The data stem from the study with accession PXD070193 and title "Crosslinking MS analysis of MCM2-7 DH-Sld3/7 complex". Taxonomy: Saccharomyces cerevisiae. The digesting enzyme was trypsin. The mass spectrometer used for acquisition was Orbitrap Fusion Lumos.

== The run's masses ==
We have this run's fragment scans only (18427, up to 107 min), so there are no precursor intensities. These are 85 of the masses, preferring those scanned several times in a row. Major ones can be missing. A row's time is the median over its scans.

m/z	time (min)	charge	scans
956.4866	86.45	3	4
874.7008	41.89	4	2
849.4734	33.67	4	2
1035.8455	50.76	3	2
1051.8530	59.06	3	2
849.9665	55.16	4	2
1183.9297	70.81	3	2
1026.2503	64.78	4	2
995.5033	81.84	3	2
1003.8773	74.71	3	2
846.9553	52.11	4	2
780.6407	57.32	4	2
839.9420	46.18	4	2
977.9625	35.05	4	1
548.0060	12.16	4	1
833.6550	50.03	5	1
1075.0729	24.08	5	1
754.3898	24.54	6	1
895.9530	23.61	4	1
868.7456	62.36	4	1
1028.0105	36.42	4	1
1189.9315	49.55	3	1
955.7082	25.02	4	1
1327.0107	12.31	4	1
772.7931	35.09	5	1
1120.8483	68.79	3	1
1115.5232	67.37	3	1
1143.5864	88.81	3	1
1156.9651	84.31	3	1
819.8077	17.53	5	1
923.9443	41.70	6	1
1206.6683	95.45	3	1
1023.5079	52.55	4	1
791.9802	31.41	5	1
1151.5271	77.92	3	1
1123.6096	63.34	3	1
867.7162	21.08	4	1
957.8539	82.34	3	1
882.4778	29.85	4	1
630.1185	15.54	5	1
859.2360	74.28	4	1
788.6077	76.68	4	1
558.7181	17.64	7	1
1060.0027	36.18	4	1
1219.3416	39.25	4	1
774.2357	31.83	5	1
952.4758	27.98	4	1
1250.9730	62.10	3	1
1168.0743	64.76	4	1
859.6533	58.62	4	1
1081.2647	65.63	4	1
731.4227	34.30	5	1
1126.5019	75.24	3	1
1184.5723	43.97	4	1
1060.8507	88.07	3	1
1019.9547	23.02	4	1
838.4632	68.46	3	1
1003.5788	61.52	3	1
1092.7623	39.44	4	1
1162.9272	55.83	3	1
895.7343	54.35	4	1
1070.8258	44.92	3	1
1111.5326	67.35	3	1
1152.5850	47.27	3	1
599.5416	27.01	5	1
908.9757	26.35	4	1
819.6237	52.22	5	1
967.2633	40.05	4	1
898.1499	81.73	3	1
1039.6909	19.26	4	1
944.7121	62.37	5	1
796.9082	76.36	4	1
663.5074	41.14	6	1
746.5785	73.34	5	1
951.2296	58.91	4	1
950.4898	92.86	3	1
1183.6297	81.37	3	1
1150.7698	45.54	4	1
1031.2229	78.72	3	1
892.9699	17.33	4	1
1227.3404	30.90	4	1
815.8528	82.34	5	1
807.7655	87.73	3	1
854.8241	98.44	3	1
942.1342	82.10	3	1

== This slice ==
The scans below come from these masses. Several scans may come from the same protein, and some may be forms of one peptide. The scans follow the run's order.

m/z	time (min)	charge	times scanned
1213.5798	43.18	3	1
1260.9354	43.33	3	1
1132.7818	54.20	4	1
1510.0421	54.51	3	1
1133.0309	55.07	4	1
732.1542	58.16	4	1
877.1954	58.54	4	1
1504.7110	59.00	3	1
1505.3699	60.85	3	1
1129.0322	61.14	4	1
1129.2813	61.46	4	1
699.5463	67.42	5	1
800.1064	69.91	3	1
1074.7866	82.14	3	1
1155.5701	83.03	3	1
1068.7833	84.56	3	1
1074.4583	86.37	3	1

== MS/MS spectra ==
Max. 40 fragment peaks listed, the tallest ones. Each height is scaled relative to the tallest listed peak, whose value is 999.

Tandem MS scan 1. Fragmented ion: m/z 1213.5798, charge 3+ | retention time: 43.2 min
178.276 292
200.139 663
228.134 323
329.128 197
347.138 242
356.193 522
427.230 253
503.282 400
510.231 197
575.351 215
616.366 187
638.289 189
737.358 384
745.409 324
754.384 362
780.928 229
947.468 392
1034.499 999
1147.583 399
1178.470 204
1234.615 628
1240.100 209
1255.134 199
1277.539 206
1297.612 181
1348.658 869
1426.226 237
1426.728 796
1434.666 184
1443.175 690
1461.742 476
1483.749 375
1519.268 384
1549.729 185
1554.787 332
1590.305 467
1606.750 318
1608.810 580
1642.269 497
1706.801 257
Best match: NLQANNVYQDNERDQEVFLNSLSSDEINELK
Match probability: 0.99
Peak identities: 503.282 (y4) | 616.366 (y5) | 745.409 (y6) | 947.468 (y8) | 1034.499 (y9) | 1147.583 (y10) | 1234.615 (y11) | 1348.658 (y12) | 1461.742 (y13) | 1608.810 (y14) | 1240.100 (y21²⁺) | 1297.612 (y22²⁺) | 1443.175 (y24²⁺) | 1549.729 (y26²⁺) | 1606.750 (y27²⁺) | 1642.269 (y28²⁺) | 228.134 (b2) | 356.193 (b3) | 427.230 (b4) | 754.384 (b7) | 1434.666 (y24-NH3²⁺) | 638.289 (b6-NH3) | 737.358 (b7-NH3) | 200.139 (a2)

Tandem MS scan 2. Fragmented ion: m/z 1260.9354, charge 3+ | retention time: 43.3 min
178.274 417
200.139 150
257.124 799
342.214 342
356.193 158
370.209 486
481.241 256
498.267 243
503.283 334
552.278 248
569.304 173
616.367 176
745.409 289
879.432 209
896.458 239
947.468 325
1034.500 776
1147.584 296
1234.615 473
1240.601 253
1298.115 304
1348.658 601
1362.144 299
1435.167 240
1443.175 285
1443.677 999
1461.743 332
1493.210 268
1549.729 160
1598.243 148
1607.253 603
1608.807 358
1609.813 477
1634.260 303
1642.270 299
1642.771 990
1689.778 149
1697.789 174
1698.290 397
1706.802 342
Against scan 1, this peptide measures about 142.07 Da heavier. Shared peaks include that scan's y10, y11, y12, y13, y14, y24²⁺, y26²⁺ and y28²⁺. Shifted by that mass: scan 1's b2 to 370.209 (b4 here), b3 to 498.267 (b5 here), b4 to 569.304 (b6 here), b7 to 896.458 (b9 here).
Best match: AANLQANNVYQDNERDQEVFLNSLSSDEINELK
Match probability: 0.99
Peak identities: 503.283 (y4) | 616.367 (y5) | 745.409 (y6) | 947.468 (y8) | 1034.500 (y9) | 1147.584 (y10) | 1234.615 (y11) | 1348.658 (y12) | 1461.743 (y13) | 1608.807 (y14) | 1443.175 (y24²⁺) | 1549.729 (y26²⁺) | 1642.270 (y28²⁺) | 257.124 (b3) | 370.209 (b4) | 498.267 (b5) | 569.304 (b6) | 896.458 (b9) | 1598.243 (y27-NH3²⁺) | 1697.789 (y29-NH3²⁺) | 481.241 (b5-NH3) | 552.278 (b6-NH3) | 879.432 (b9-NH3) | 342.214 (a4) | 356.193 (int(NLQ)) | 1609.813 (y14+i) | 1642.771 (y28²⁺+i) | 1698.290 (y29-NH3²⁺+i)

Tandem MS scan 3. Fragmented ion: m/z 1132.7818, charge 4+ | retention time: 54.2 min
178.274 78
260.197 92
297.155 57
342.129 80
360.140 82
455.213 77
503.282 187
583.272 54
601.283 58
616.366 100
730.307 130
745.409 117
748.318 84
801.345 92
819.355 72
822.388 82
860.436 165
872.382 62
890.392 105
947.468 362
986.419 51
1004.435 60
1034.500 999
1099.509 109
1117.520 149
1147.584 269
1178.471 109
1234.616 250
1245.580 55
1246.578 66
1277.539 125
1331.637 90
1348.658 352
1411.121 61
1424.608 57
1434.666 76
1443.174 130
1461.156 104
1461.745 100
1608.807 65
Compared with scan 2, this peptide measures about 747.31 Da heavier. Shared peaks include that scan's y8, y9, y10, y11, y12, y13, y14 and y24²⁺. Moved by the same mass: that scan's b3 to 1004.435 (b9 here), b4 to 1117.520 (b10 here), b5 to 1245.580 (b11 here).
Best match: ETELQM(ox)AANLQANNVYQDNERDQEVFLNSLSSDEINELK
Match probability: 0.99
Peak identities: 260.197 (y2) | 503.282 (y4) | 616.366 (y5) | 745.409 (y6) | 860.436 (y7) | 947.468 (y8) | 1034.500 (y9) | 1147.584 (y10) | 1234.616 (y11) | 1348.658 (y12) | 1461.745 (y13) | 1608.807 (y14) | 1443.174 (y24²⁺) | 360.140 (b3) | 601.283 (b5) | 748.318 (b6) | 819.355 (b7) | 890.392 (b8) | 1004.435 (b9) | 1117.520 (b10) | 1245.580 (b11) | 1411.121 (b24²⁺) | 1331.637 (y12-NH3) | 1434.666 (y24-NH3²⁺) | 342.129 (b3-H2O) | 455.213 (b4-H2O) | 583.272 (b5-H2O) | 730.307 (b6-H2O) | 801.345 (b7-H2O) | 872.382 (b8-H2O) | 986.419 (b9-H2O) | 1099.509 (b10-H2O) | 1246.578 (b11+i)

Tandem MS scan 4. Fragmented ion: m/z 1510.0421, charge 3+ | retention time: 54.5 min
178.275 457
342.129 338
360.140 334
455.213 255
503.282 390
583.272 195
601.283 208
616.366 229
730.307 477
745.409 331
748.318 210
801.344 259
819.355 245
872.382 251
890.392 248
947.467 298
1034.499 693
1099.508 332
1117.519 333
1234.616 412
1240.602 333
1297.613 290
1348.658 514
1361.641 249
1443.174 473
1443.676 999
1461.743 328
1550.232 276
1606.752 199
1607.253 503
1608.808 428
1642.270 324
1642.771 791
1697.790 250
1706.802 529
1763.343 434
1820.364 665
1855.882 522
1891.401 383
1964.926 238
Same neutral mass as scan 3, at another charge and at about the same time. The peaks in common include that scan's y6, y8, y9, y11, y12, y13, y14 and y24²⁺.
Best match: ETELQM(ox)AANLQANNVYQDNERDQEVFLNSLSSDEINELK
Match probability: 0.99
Peak identities: 503.282 (y4) | 616.366 (y5) | 745.409 (y6) | 947.467 (y8) | 1034.499 (y9) | 1234.616 (y11) | 1348.658 (y12) | 1461.743 (y13) | 1608.808 (y14) | 1297.613 (y22²⁺) | 1361.641 (y23²⁺) | 1443.174 (y24²⁺) | 1606.752 (y27²⁺) | 1642.270 (y28²⁺) | 360.140 (b3) | 601.283 (b5) | 748.318 (b6) | 819.355 (b7) | 890.392 (b8) | 1117.519 (b10) | 1697.790 (y29-NH3²⁺) | 342.129 (b3-H2O) | 455.213 (b4-H2O) | 583.272 (b5-H2O) | 730.307 (b6-H2O) | 801.344 (b7-H2O) | 872.382 (b8-H2O) | 1099.508 (b10-H2O) | 1443.676 (y24²⁺+i) | 1607.253 (y27²⁺+i) | 1642.771 (y28²⁺+i)

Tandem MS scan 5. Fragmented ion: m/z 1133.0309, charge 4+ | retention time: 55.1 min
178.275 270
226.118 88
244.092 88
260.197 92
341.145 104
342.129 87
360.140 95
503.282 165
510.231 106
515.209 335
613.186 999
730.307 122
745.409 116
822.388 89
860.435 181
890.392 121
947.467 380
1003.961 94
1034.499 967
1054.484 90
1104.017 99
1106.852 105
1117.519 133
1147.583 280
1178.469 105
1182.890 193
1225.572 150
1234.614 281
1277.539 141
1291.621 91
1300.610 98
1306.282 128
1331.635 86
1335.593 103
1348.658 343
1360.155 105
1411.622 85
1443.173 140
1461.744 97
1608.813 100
Best match: ETELQM(ox)AANLQANNVYQDNER(cit)DQEVFLNSLSSDEINELK
Match probability: 0.45
Other contenders: ETELQM(ox)AANLQANNVYQDNERDQEVFLNSLSSDEINELK with an M+1 precursor (0.35); other (0.20)
Peak identities, assuming the first: 260.197 (y2) | 503.282 (y4) | 745.409 (y6) | 860.435 (y7) | 947.467 (y8) | 1034.499 (y9) | 1147.583 (y10) | 1234.614 (y11) | 1348.658 (y12) | 1461.744 (y13) | 1608.813 (y14) | 360.140 (b3) | 890.392 (b8) | 1117.519 (b10) | 1411.622 (b24²⁺) | 1331.635 (y12-NH3) | 342.129 (b3-H2O) | 730.307 (b6-H2O) | 244.092 (int(QD))

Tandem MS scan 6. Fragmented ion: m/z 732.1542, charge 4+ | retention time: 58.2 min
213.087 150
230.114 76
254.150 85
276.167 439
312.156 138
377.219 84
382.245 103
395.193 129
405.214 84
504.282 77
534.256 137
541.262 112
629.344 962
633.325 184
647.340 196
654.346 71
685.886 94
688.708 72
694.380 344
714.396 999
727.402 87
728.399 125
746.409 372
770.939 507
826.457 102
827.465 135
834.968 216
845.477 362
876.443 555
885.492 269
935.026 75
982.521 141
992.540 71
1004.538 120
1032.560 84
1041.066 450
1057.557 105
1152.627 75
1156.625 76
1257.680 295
Best match: FTGVEIVVPDVTQLGLPGVKPSSTLDTR
Match probability: 0.99
Peak identities: 276.167 (y2) | 504.282 (y4) | 876.443 (y8) | 1004.538 (y9) | 629.344 (y12²⁺) | 685.886 (y13²⁺) | 714.396 (y14²⁺) | 770.939 (y15²⁺) | 834.968 (y16²⁺) | 885.492 (y17²⁺) | 935.026 (y18²⁺) | 992.540 (y19²⁺) | 1041.066 (y20²⁺) | 694.380 (y20³⁺) | 727.402 (y21³⁺) | 405.214 (b4) | 534.256 (b5) | 647.340 (b6) | 746.409 (b7) | 845.477 (b8) | 1057.557 (b10) | 1156.625 (b11) | 1257.680 (b12) | 826.457 (y16-NH3²⁺) | 1032.560 (y20-NH3²⁺) | 728.399 (b7-H2O) | 827.465 (b8-H2O) | 1152.627 (b23-NH3²⁺) | 377.219 (a4) | 213.087 (int(PD)) | 230.114 (int(TQ)) | 254.150 (int(PGV)) | 312.156 (int(VPD)) | 382.245 (int(PGVK)) | 541.262 (int(PDVTQ)) | 654.346 (int(PDVTQL))

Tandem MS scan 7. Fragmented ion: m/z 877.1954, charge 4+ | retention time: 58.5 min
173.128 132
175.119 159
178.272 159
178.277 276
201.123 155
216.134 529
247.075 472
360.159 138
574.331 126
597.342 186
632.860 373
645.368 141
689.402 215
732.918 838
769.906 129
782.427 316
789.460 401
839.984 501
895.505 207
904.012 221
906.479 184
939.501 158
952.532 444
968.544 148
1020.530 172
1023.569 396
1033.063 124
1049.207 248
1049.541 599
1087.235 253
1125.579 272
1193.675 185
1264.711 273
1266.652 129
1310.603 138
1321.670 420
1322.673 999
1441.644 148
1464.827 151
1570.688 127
Best match: MDISDQVAIHEAMEQQTISIAK(ac)AGIHATLNAR with an M+1 precursor
Match probability: 0.98
Peak identities: 175.119 (y1) | 574.331 (y5) | 645.368 (y6) | 782.427 (y7) | 895.505 (y8) | 952.532 (y9) | 1023.569 (y10) | 1193.675 (y11) | 597.342 (y11²⁺) | 1264.711 (y12) | 632.860 (y12²⁺) | 689.402 (y13²⁺) | 1464.827 (y14) | 732.918 (y14²⁺) | 789.460 (y15²⁺) | 839.984 (y16²⁺) | 904.012 (y17²⁺) | 1266.652 (y23²⁺) | 247.075 (b2) | 360.159 (b3) | 1310.603 (b12) | 1441.644 (b13) | 1570.688 (b14) | 173.128 (int(IS-CO)) | 201.123 (int(IS))

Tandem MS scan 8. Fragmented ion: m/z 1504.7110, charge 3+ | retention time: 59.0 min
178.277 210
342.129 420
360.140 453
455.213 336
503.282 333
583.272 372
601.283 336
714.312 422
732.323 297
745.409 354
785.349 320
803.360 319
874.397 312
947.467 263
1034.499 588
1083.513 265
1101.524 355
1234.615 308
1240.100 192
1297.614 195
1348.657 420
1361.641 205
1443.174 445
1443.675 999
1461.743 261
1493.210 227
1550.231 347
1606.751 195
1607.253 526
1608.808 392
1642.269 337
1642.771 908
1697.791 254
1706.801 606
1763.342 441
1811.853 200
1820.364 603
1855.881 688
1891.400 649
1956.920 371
Compared with scan 3, the neutral mass is about 15.99 Da lighter. Recurring here: that scan's y6, y8, y9, y11, y12, y13, y14 and y24²⁺. Shifted by that mass: that scan's b6 to 732.323, b7 to 803.360, b8 to 874.397, b10 to 1101.524.
Best match: ETELQMAANLQANNVYQDNERDQEVFLNSLSSDEINELK
Match probability: 0.99
Peak identities: 503.282 (y4) | 745.409 (y6) | 947.467 (y8) | 1034.499 (y9) | 1234.615 (y11) | 1348.657 (y12) | 1461.743 (y13) | 1608.808 (y14) | 1240.100 (y21²⁺) | 1297.614 (y22²⁺) | 1361.641 (y23²⁺) | 1443.174 (y24²⁺) | 1606.751 (y27²⁺) | 1642.269 (y28²⁺) | 360.140 (b3) | 601.283 (b5) | 732.323 (b6) | 803.360 (b7) | 874.397 (b8) | 1101.524 (b10) | 1697.791 (y29-NH3²⁺) | 342.129 (b3-H2O) | 455.213 (b4-H2O) | 583.272 (b5-H2O) | 714.312 (b6-H2O) | 785.349 (b7-H2O) | 1083.513 (b10-H2O) | 1443.675 (y24²⁺+i) | 1607.253 (y27²⁺+i) | 1642.771 (y28²⁺+i)

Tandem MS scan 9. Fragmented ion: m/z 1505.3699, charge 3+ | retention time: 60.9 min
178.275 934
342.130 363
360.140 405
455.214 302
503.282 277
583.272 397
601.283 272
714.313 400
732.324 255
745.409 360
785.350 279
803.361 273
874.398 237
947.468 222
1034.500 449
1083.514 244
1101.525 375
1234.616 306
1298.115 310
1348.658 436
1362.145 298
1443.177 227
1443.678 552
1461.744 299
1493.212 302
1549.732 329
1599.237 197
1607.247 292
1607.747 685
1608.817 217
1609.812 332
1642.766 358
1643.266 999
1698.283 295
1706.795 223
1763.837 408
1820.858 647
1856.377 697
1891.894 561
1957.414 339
Best match: ETELQMAANLQANN(deam)VYQDN(deam)ERDQEVFLNSLSSDEINELK
Match probability: 0.20
Other contenders: ETELQMAANLQ(deam)ANNVYQDN(deam)ERDQEVFLNSLSSDEINELK (0.20); ETELQMAANLQANN(deam)VYQDNERDQ(deam)EVFLNSLSSDEINELK (0.15); ETELQMAANLQ(deam)ANNVYQDNERDQ(deam)EVFLNSLSSDEINELK (0.10); other (0.35)
Peak identities, assuming the first: 503.282 (y4) | 745.409 (y6) | 947.468 (y8) | 1034.500 (y9) | 1234.616 (y11) | 1348.658 (y12) | 1461.744 (y13) | 1608.817 (y14) | 1298.115 (y22²⁺) | 1362.145 (y23²⁺) | 1443.678 (y24²⁺) | 1493.212 (y25²⁺) | 1607.747 (y27²⁺) | 1643.266 (y28²⁺) | 1763.837 (y30²⁺) | 1820.858 (y31²⁺) | 1856.377 (y32²⁺) | 1891.894 (y33²⁺) | 1957.414 (y34²⁺) | 360.140 (b3) | 601.283 (b5) | 732.324 (b6) | 803.361 (b7) | 874.398 (b8) | 1101.525 (b10) | 1599.237 (y27-NH3²⁺) | 1698.283 (y29-H2O²⁺) | 342.130 (b3-H2O) | 455.214 (b4-H2O) | 583.272 (b5-H2O) | 714.313 (b6-H2O) | 785.350 (b7-H2O) | 1083.514 (b10-H2O) | 1609.812 (y14+i)

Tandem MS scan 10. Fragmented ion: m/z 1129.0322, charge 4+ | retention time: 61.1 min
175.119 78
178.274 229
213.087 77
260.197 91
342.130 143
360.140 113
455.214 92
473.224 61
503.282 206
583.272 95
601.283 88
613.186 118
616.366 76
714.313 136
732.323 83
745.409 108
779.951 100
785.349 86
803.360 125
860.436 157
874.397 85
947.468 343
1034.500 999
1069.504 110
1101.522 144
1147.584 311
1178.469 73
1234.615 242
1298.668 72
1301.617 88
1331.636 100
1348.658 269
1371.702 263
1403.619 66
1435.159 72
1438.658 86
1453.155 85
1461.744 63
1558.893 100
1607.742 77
Compared with scan 8, this peptide measures about 0.99 Da heavier. Recurring here: scan 8's b10, y4, y6, y8, y9, y11, y12 and y13.
Best match: ETELQMAANLQANNVYQDNER(cit)DQEVFLNSLSSDEINELK
Match probability: 0.98
Peak identities: 260.197 (y2) | 503.282 (y4) | 616.366 (y5) | 745.409 (y6) | 860.436 (y7) | 947.468 (y8) | 1034.500 (y9) | 1147.584 (y10) | 1234.615 (y11) | 1348.658 (y12) | 1461.744 (y13) | 360.140 (b3) | 473.224 (b4) | 601.283 (b5) | 732.323 (b6) | 803.360 (b7) | 874.397 (b8) | 1101.522 (b10) | 1403.619 (b24²⁺) | 1453.155 (b25²⁺) | 1331.636 (y12-NH3) | 1435.159 (y24-NH3²⁺) | 213.087 (b2-H2O) | 342.130 (b3-H2O) | 455.214 (b4-H2O) | 583.272 (b5-H2O) | 714.313 (b6-H2O) | 785.349 (b7-H2O)

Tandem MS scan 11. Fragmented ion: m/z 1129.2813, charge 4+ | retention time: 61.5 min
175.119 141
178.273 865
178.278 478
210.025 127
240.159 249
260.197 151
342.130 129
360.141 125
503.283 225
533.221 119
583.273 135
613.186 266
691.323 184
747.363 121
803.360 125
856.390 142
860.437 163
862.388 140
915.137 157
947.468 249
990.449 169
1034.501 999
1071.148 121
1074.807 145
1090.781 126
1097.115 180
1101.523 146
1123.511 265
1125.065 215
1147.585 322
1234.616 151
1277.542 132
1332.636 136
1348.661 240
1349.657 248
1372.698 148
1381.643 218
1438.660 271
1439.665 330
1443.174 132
Best match: ETELQMAANLQAN(deam)NVYQDNERDQEVFLNSLSSDEINELK with an M+1 precursor
Match probability: 0.70
Other contenders: other (0.30)
Peak identities: 260.197 (y2) | 503.283 (y4) | 860.437 (y7) | 947.468 (y8) | 1034.501 (y9) | 1147.585 (y10) | 1234.616 (y11) | 1348.661 (y12) | 1443.174 (y24²⁺) | 360.141 (b3) | 803.360 (b7) | 1101.523 (b10) | 342.130 (b3-H2O) | 583.273 (b5-H2O) | 856.390 (b8-H2O) | 1349.657 (y12+i)

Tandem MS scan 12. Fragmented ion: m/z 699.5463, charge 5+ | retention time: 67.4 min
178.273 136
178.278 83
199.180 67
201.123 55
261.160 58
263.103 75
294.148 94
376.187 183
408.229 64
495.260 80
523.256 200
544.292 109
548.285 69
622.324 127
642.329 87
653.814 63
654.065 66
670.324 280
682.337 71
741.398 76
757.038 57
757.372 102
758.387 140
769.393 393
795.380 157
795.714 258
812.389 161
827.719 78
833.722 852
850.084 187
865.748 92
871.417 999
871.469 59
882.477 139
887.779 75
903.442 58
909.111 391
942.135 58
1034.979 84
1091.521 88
Best match: FDLFFVILDDC(cam)NEKIDTELASHIVDLHM(ox)K
Match probability: 0.99
Peak identities: 294.148 (y2) | 544.292 (y4) | 758.387 (y6) | 871.469 (y7) | 548.285 (y9²⁺) | 757.038 (y19³⁺) | 795.380 (y20³⁺) | 833.722 (y21³⁺) | 871.417 (y22³⁺) | 909.111 (y23³⁺) | 942.135 (y24³⁺) | 263.103 (b2) | 376.187 (b3) | 523.256 (b4) | 670.324 (b5) | 769.393 (b6) | 882.477 (b7) | 1034.979 (b17-NH3²⁺) | 495.260 (a4) | 642.329 (a5) | 741.398 (a6) | 261.160 (int(LF)) | 408.229 (int(LFF)) | 757.372 (y19³⁺+i) | 795.714 (y20³⁺+i)

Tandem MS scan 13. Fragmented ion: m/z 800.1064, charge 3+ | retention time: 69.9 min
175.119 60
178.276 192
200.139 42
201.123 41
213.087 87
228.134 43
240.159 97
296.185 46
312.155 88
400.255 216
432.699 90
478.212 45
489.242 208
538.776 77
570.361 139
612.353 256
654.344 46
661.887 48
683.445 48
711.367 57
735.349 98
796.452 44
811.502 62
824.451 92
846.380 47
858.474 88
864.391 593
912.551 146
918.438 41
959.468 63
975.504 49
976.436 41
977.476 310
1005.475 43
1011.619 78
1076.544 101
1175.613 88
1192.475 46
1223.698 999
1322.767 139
Best match: (ac)-C(cam)KFTGVEIVVPDVTQLGLPGVK
Match probability: 0.55
Other contenders: C(cam)K(ac)FTGVEIVVPDVTQLGLPGVK (0.40)
Peak identities, assuming the first: 400.255 (y4) | 570.361 (y6) | 683.445 (y7) | 811.502 (y8) | 912.551 (y9) | 1011.619 (y10) | 1223.698 (y12) | 612.353 (y12²⁺) | 1322.767 (y13) | 661.887 (y13²⁺) | 478.212 (b3) | 735.349 (b6) | 864.391 (b7) | 432.699 (b7²⁺) | 977.476 (b8) | 489.242 (b8²⁺) | 1076.544 (b9) | 538.776 (b9²⁺) | 1175.613 (b10) | 846.380 (b7-H2O) | 959.468 (b8-H2O) | 201.123 (int(VT)) | 213.087 (int(PD)) | 312.155 (int(VPD)) | 654.344 (int(PDVTQL))

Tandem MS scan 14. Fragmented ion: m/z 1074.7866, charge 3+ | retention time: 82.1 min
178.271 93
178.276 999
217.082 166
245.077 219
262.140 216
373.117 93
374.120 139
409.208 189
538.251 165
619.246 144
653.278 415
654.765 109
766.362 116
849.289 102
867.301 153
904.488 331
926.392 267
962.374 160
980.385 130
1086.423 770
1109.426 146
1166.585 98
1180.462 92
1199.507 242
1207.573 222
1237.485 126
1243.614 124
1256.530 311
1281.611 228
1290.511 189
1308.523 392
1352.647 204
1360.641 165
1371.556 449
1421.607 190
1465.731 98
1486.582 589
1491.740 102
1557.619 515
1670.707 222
Best match: DEEGGDYTIEAGALMLADN(deam)GIC(cam)C(cam)IDEFDK
Match probability: 0.99
Peak identities: 262.140 (y2) | 409.208 (y3) | 538.251 (y4) | 653.278 (y5) | 766.362 (y6) | 926.392 (y7) | 1086.423 (y8) | 1199.507 (y9) | 1256.530 (y10) | 1371.556 (y11) | 1486.582 (y12) | 1557.619 (y13) | 1670.707 (y14) | 245.077 (b2) | 374.120 (b3) | 867.301 (b8) | 980.385 (b9) | 1109.426 (b10) | 1180.462 (b11) | 1237.485 (b12) | 1308.523 (b13) | 1421.607 (b14) | 849.289 (b8-H2O) | 962.374 (b9-H2O) | 1290.511 (b13-H2O) | 217.082 (a2)

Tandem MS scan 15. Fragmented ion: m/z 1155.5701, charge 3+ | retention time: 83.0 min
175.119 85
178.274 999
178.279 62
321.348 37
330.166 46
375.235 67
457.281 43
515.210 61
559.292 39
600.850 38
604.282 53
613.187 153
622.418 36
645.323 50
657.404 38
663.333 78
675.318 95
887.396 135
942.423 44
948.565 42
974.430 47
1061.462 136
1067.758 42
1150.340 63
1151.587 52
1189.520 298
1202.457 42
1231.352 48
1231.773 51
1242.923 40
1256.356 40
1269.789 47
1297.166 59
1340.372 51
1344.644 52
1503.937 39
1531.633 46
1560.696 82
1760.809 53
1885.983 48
Best match: DLTYK(ac)ISFLAC(cam)HVISIGSNIGASSPDANSNNR with an M+1 precursor
Match probability: 0.90
Peak identities: 175.119 (y1) | 604.282 (y5) | 675.318 (y6) | 887.396 (y8) | 974.430 (y9) | 1061.462 (y10) | 1189.520 (y12) | 1560.696 (y16) | 1760.809 (y18) | 1344.644 (y26²⁺) | 330.166 (b3) | 663.333 (b5) | 645.323 (b5-H2O) | 1885.983 (b16-H2O)

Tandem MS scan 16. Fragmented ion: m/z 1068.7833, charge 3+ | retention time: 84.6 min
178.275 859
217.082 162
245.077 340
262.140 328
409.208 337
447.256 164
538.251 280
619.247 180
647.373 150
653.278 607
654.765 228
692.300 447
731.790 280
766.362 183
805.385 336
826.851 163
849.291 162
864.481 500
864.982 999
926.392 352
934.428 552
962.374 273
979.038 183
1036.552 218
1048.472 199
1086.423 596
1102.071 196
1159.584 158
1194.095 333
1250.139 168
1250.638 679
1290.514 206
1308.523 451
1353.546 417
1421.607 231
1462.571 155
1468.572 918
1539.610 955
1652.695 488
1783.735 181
Relative to scan 14, this peptide measures about 18.01 Da lighter. The peaks in common include that scan's b14, y2, y3, y4, y5, y6, y7 and y8. Shifted by that mass: that scan's y11 to 1353.546, y12 to 1468.572, y13 to 1539.610, y14 to 1652.695.
Best match: DEEGGDYTIEAGALMLADN(-nh3)GIC(cam)C(cam)IDEFDK
Match probability: 0.70
Other contenders: other (0.30)
Peak identities: 262.140 (y2) | 409.208 (y3) | 538.251 (y4) | 653.278 (y5) | 766.362 (y6) | 926.392 (y7) | 1086.423 (y8) | 1353.546 (y11) | 1468.572 (y12) | 1539.610 (y13) | 1652.695 (y14) | 826.851 (y14²⁺) | 1783.735 (y15) | 245.077 (b2) | 1308.523 (b13) | 1421.607 (b14) | 849.291 (b8-H2O) | 962.374 (b9-H2O) | 1290.514 (b13-H2O) | 217.082 (a2)

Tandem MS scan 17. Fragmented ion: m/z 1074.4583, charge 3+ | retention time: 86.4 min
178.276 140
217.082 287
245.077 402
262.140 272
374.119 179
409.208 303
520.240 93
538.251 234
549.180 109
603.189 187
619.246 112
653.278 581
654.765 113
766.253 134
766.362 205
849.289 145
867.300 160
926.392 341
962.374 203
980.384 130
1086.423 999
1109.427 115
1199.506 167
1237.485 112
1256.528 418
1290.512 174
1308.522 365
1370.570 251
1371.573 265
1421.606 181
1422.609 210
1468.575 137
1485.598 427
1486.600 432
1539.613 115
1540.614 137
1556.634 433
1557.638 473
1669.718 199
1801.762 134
Compared with scan 14, this peptide measures about 0.98 Da lighter. Recurring here: scan 14's y3, y4, y5, y6, y7, y8, y9 and y10. Shifted by that mass: scan 14's y11 to 1370.570, y12 to 1485.598, y13 to 1556.634, y14 to 1669.718.
Best match: DEEGGDYTIEAGALMLADNGIC(cam)C(cam)IDEFDK
Match probability: 0.99
Peak identities: 262.140 (y2) | 409.208 (y3) | 538.251 (y4) | 653.278 (y5) | 766.362 (y6) | 926.392 (y7) | 1086.423 (y8) | 1199.506 (y9) | 1256.528 (y10) | 1370.570 (y11) | 1485.598 (y12) | 1556.634 (y13) | 1669.718 (y14) | 245.077 (b2) | 374.119 (b3) | 603.189 (b6) | 766.253 (b7) | 867.300 (b8) | 980.384 (b9) | 1109.427 (b10) | 1237.485 (b12) | 1308.522 (b13) | 1421.606 (b14) | 520.240 (y4-H2O) | 1468.575 (y12-NH3) | 1539.613 (y13-NH3) | 849.289 (b8-H2O) | 962.374 (b9-H2O) | 1290.512 (b13-H2O) | 217.082 (a2) | 549.180 (int(C(cam)C(cam)ID)) | 1371.573 (y11+i) | 1422.609 (b14+i) | 1486.600 (y12+i) | 1540.614 (y13-NH3+i) | 1557.638 (y13+i)

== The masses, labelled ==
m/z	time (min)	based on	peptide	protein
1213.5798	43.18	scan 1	NLQANNVYQDNERDQEVFLNSLSSDEINELK	MCM6
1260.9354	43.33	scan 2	AANLQANNVYQDNERDQEVFLNSLSSDEINELK	MCM6
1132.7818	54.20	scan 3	ETELQM(ox)AANLQANNVYQDNERDQEVFLNSLSSDEINELK	MCM6
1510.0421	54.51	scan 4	ETELQM(ox)AANLQANNVYQDNERDQEVFLNSLSSDEINELK	MCM6
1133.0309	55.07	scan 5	ETELQM(ox)AANLQANNVYQDNER(cit)DQEVFLNSLSSDEINELK (only a guess)	MCM6, if the peptide is right
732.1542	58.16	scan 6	FTGVEIVVPDVTQLGLPGVKPSSTLDTR	MCM6
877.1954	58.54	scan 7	MDISDQVAIHEAMEQQTISIAK(ac)AGIHATLNAR with an M+1 precursor	MCM6
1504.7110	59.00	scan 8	ETELQMAANLQANNVYQDNERDQEVFLNSLSSDEINELK	MCM6
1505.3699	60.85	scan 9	ETELQMAANLQANN(deam)VYQDN(deam)ERDQEVFLNSLSSDEINELK (only a guess)	MCM6, if the peptide is right
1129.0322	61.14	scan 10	ETELQMAANLQANNVYQDNER(cit)DQEVFLNSLSSDEINELK	MCM6
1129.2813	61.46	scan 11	ETELQMAANLQAN(deam)NVYQDNERDQEVFLNSLSSDEINELK with an M+1 precursor (uncertain)	MCM6, if the peptide is right
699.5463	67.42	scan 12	FDLFFVILDDC(cam)NEKIDTELASHIVDLHM(ox)K	MCM6
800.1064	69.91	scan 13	(ac)-C(cam)KFTGVEIVVPDVTQLGLPGVK (site uncertain)	MCM6
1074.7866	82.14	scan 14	DEEGGDYTIEAGALMLADN(deam)GIC(cam)C(cam)IDEFDK	MCM6
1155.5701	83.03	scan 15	DLTYK(ac)ISFLAC(cam)HVISIGSNIGASSPDANSNNR with an M+1 precursor	MCM6
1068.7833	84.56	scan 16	DEEGGDYTIEAGALMLADN(-nh3)GIC(cam)C(cam)IDEFDK (uncertain)	MCM6, if the peptide is right
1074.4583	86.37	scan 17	DEEGGDYTIEAGALMLADNGIC(cam)C(cam)IDEFDK	MCM6

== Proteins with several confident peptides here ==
- Scans 1, 2, 3, 4, 6, 7, 8, 10, 12, 13, 14, 15 and 17: 9 peptides of DNA replication licensing factor MCM6 (MCM6, P53091). These scans cover residues 395-424, 447-517, 615-675 and 709-737 of its 1017 residues. Scans 5, 9, 11 and 16 may belong here too.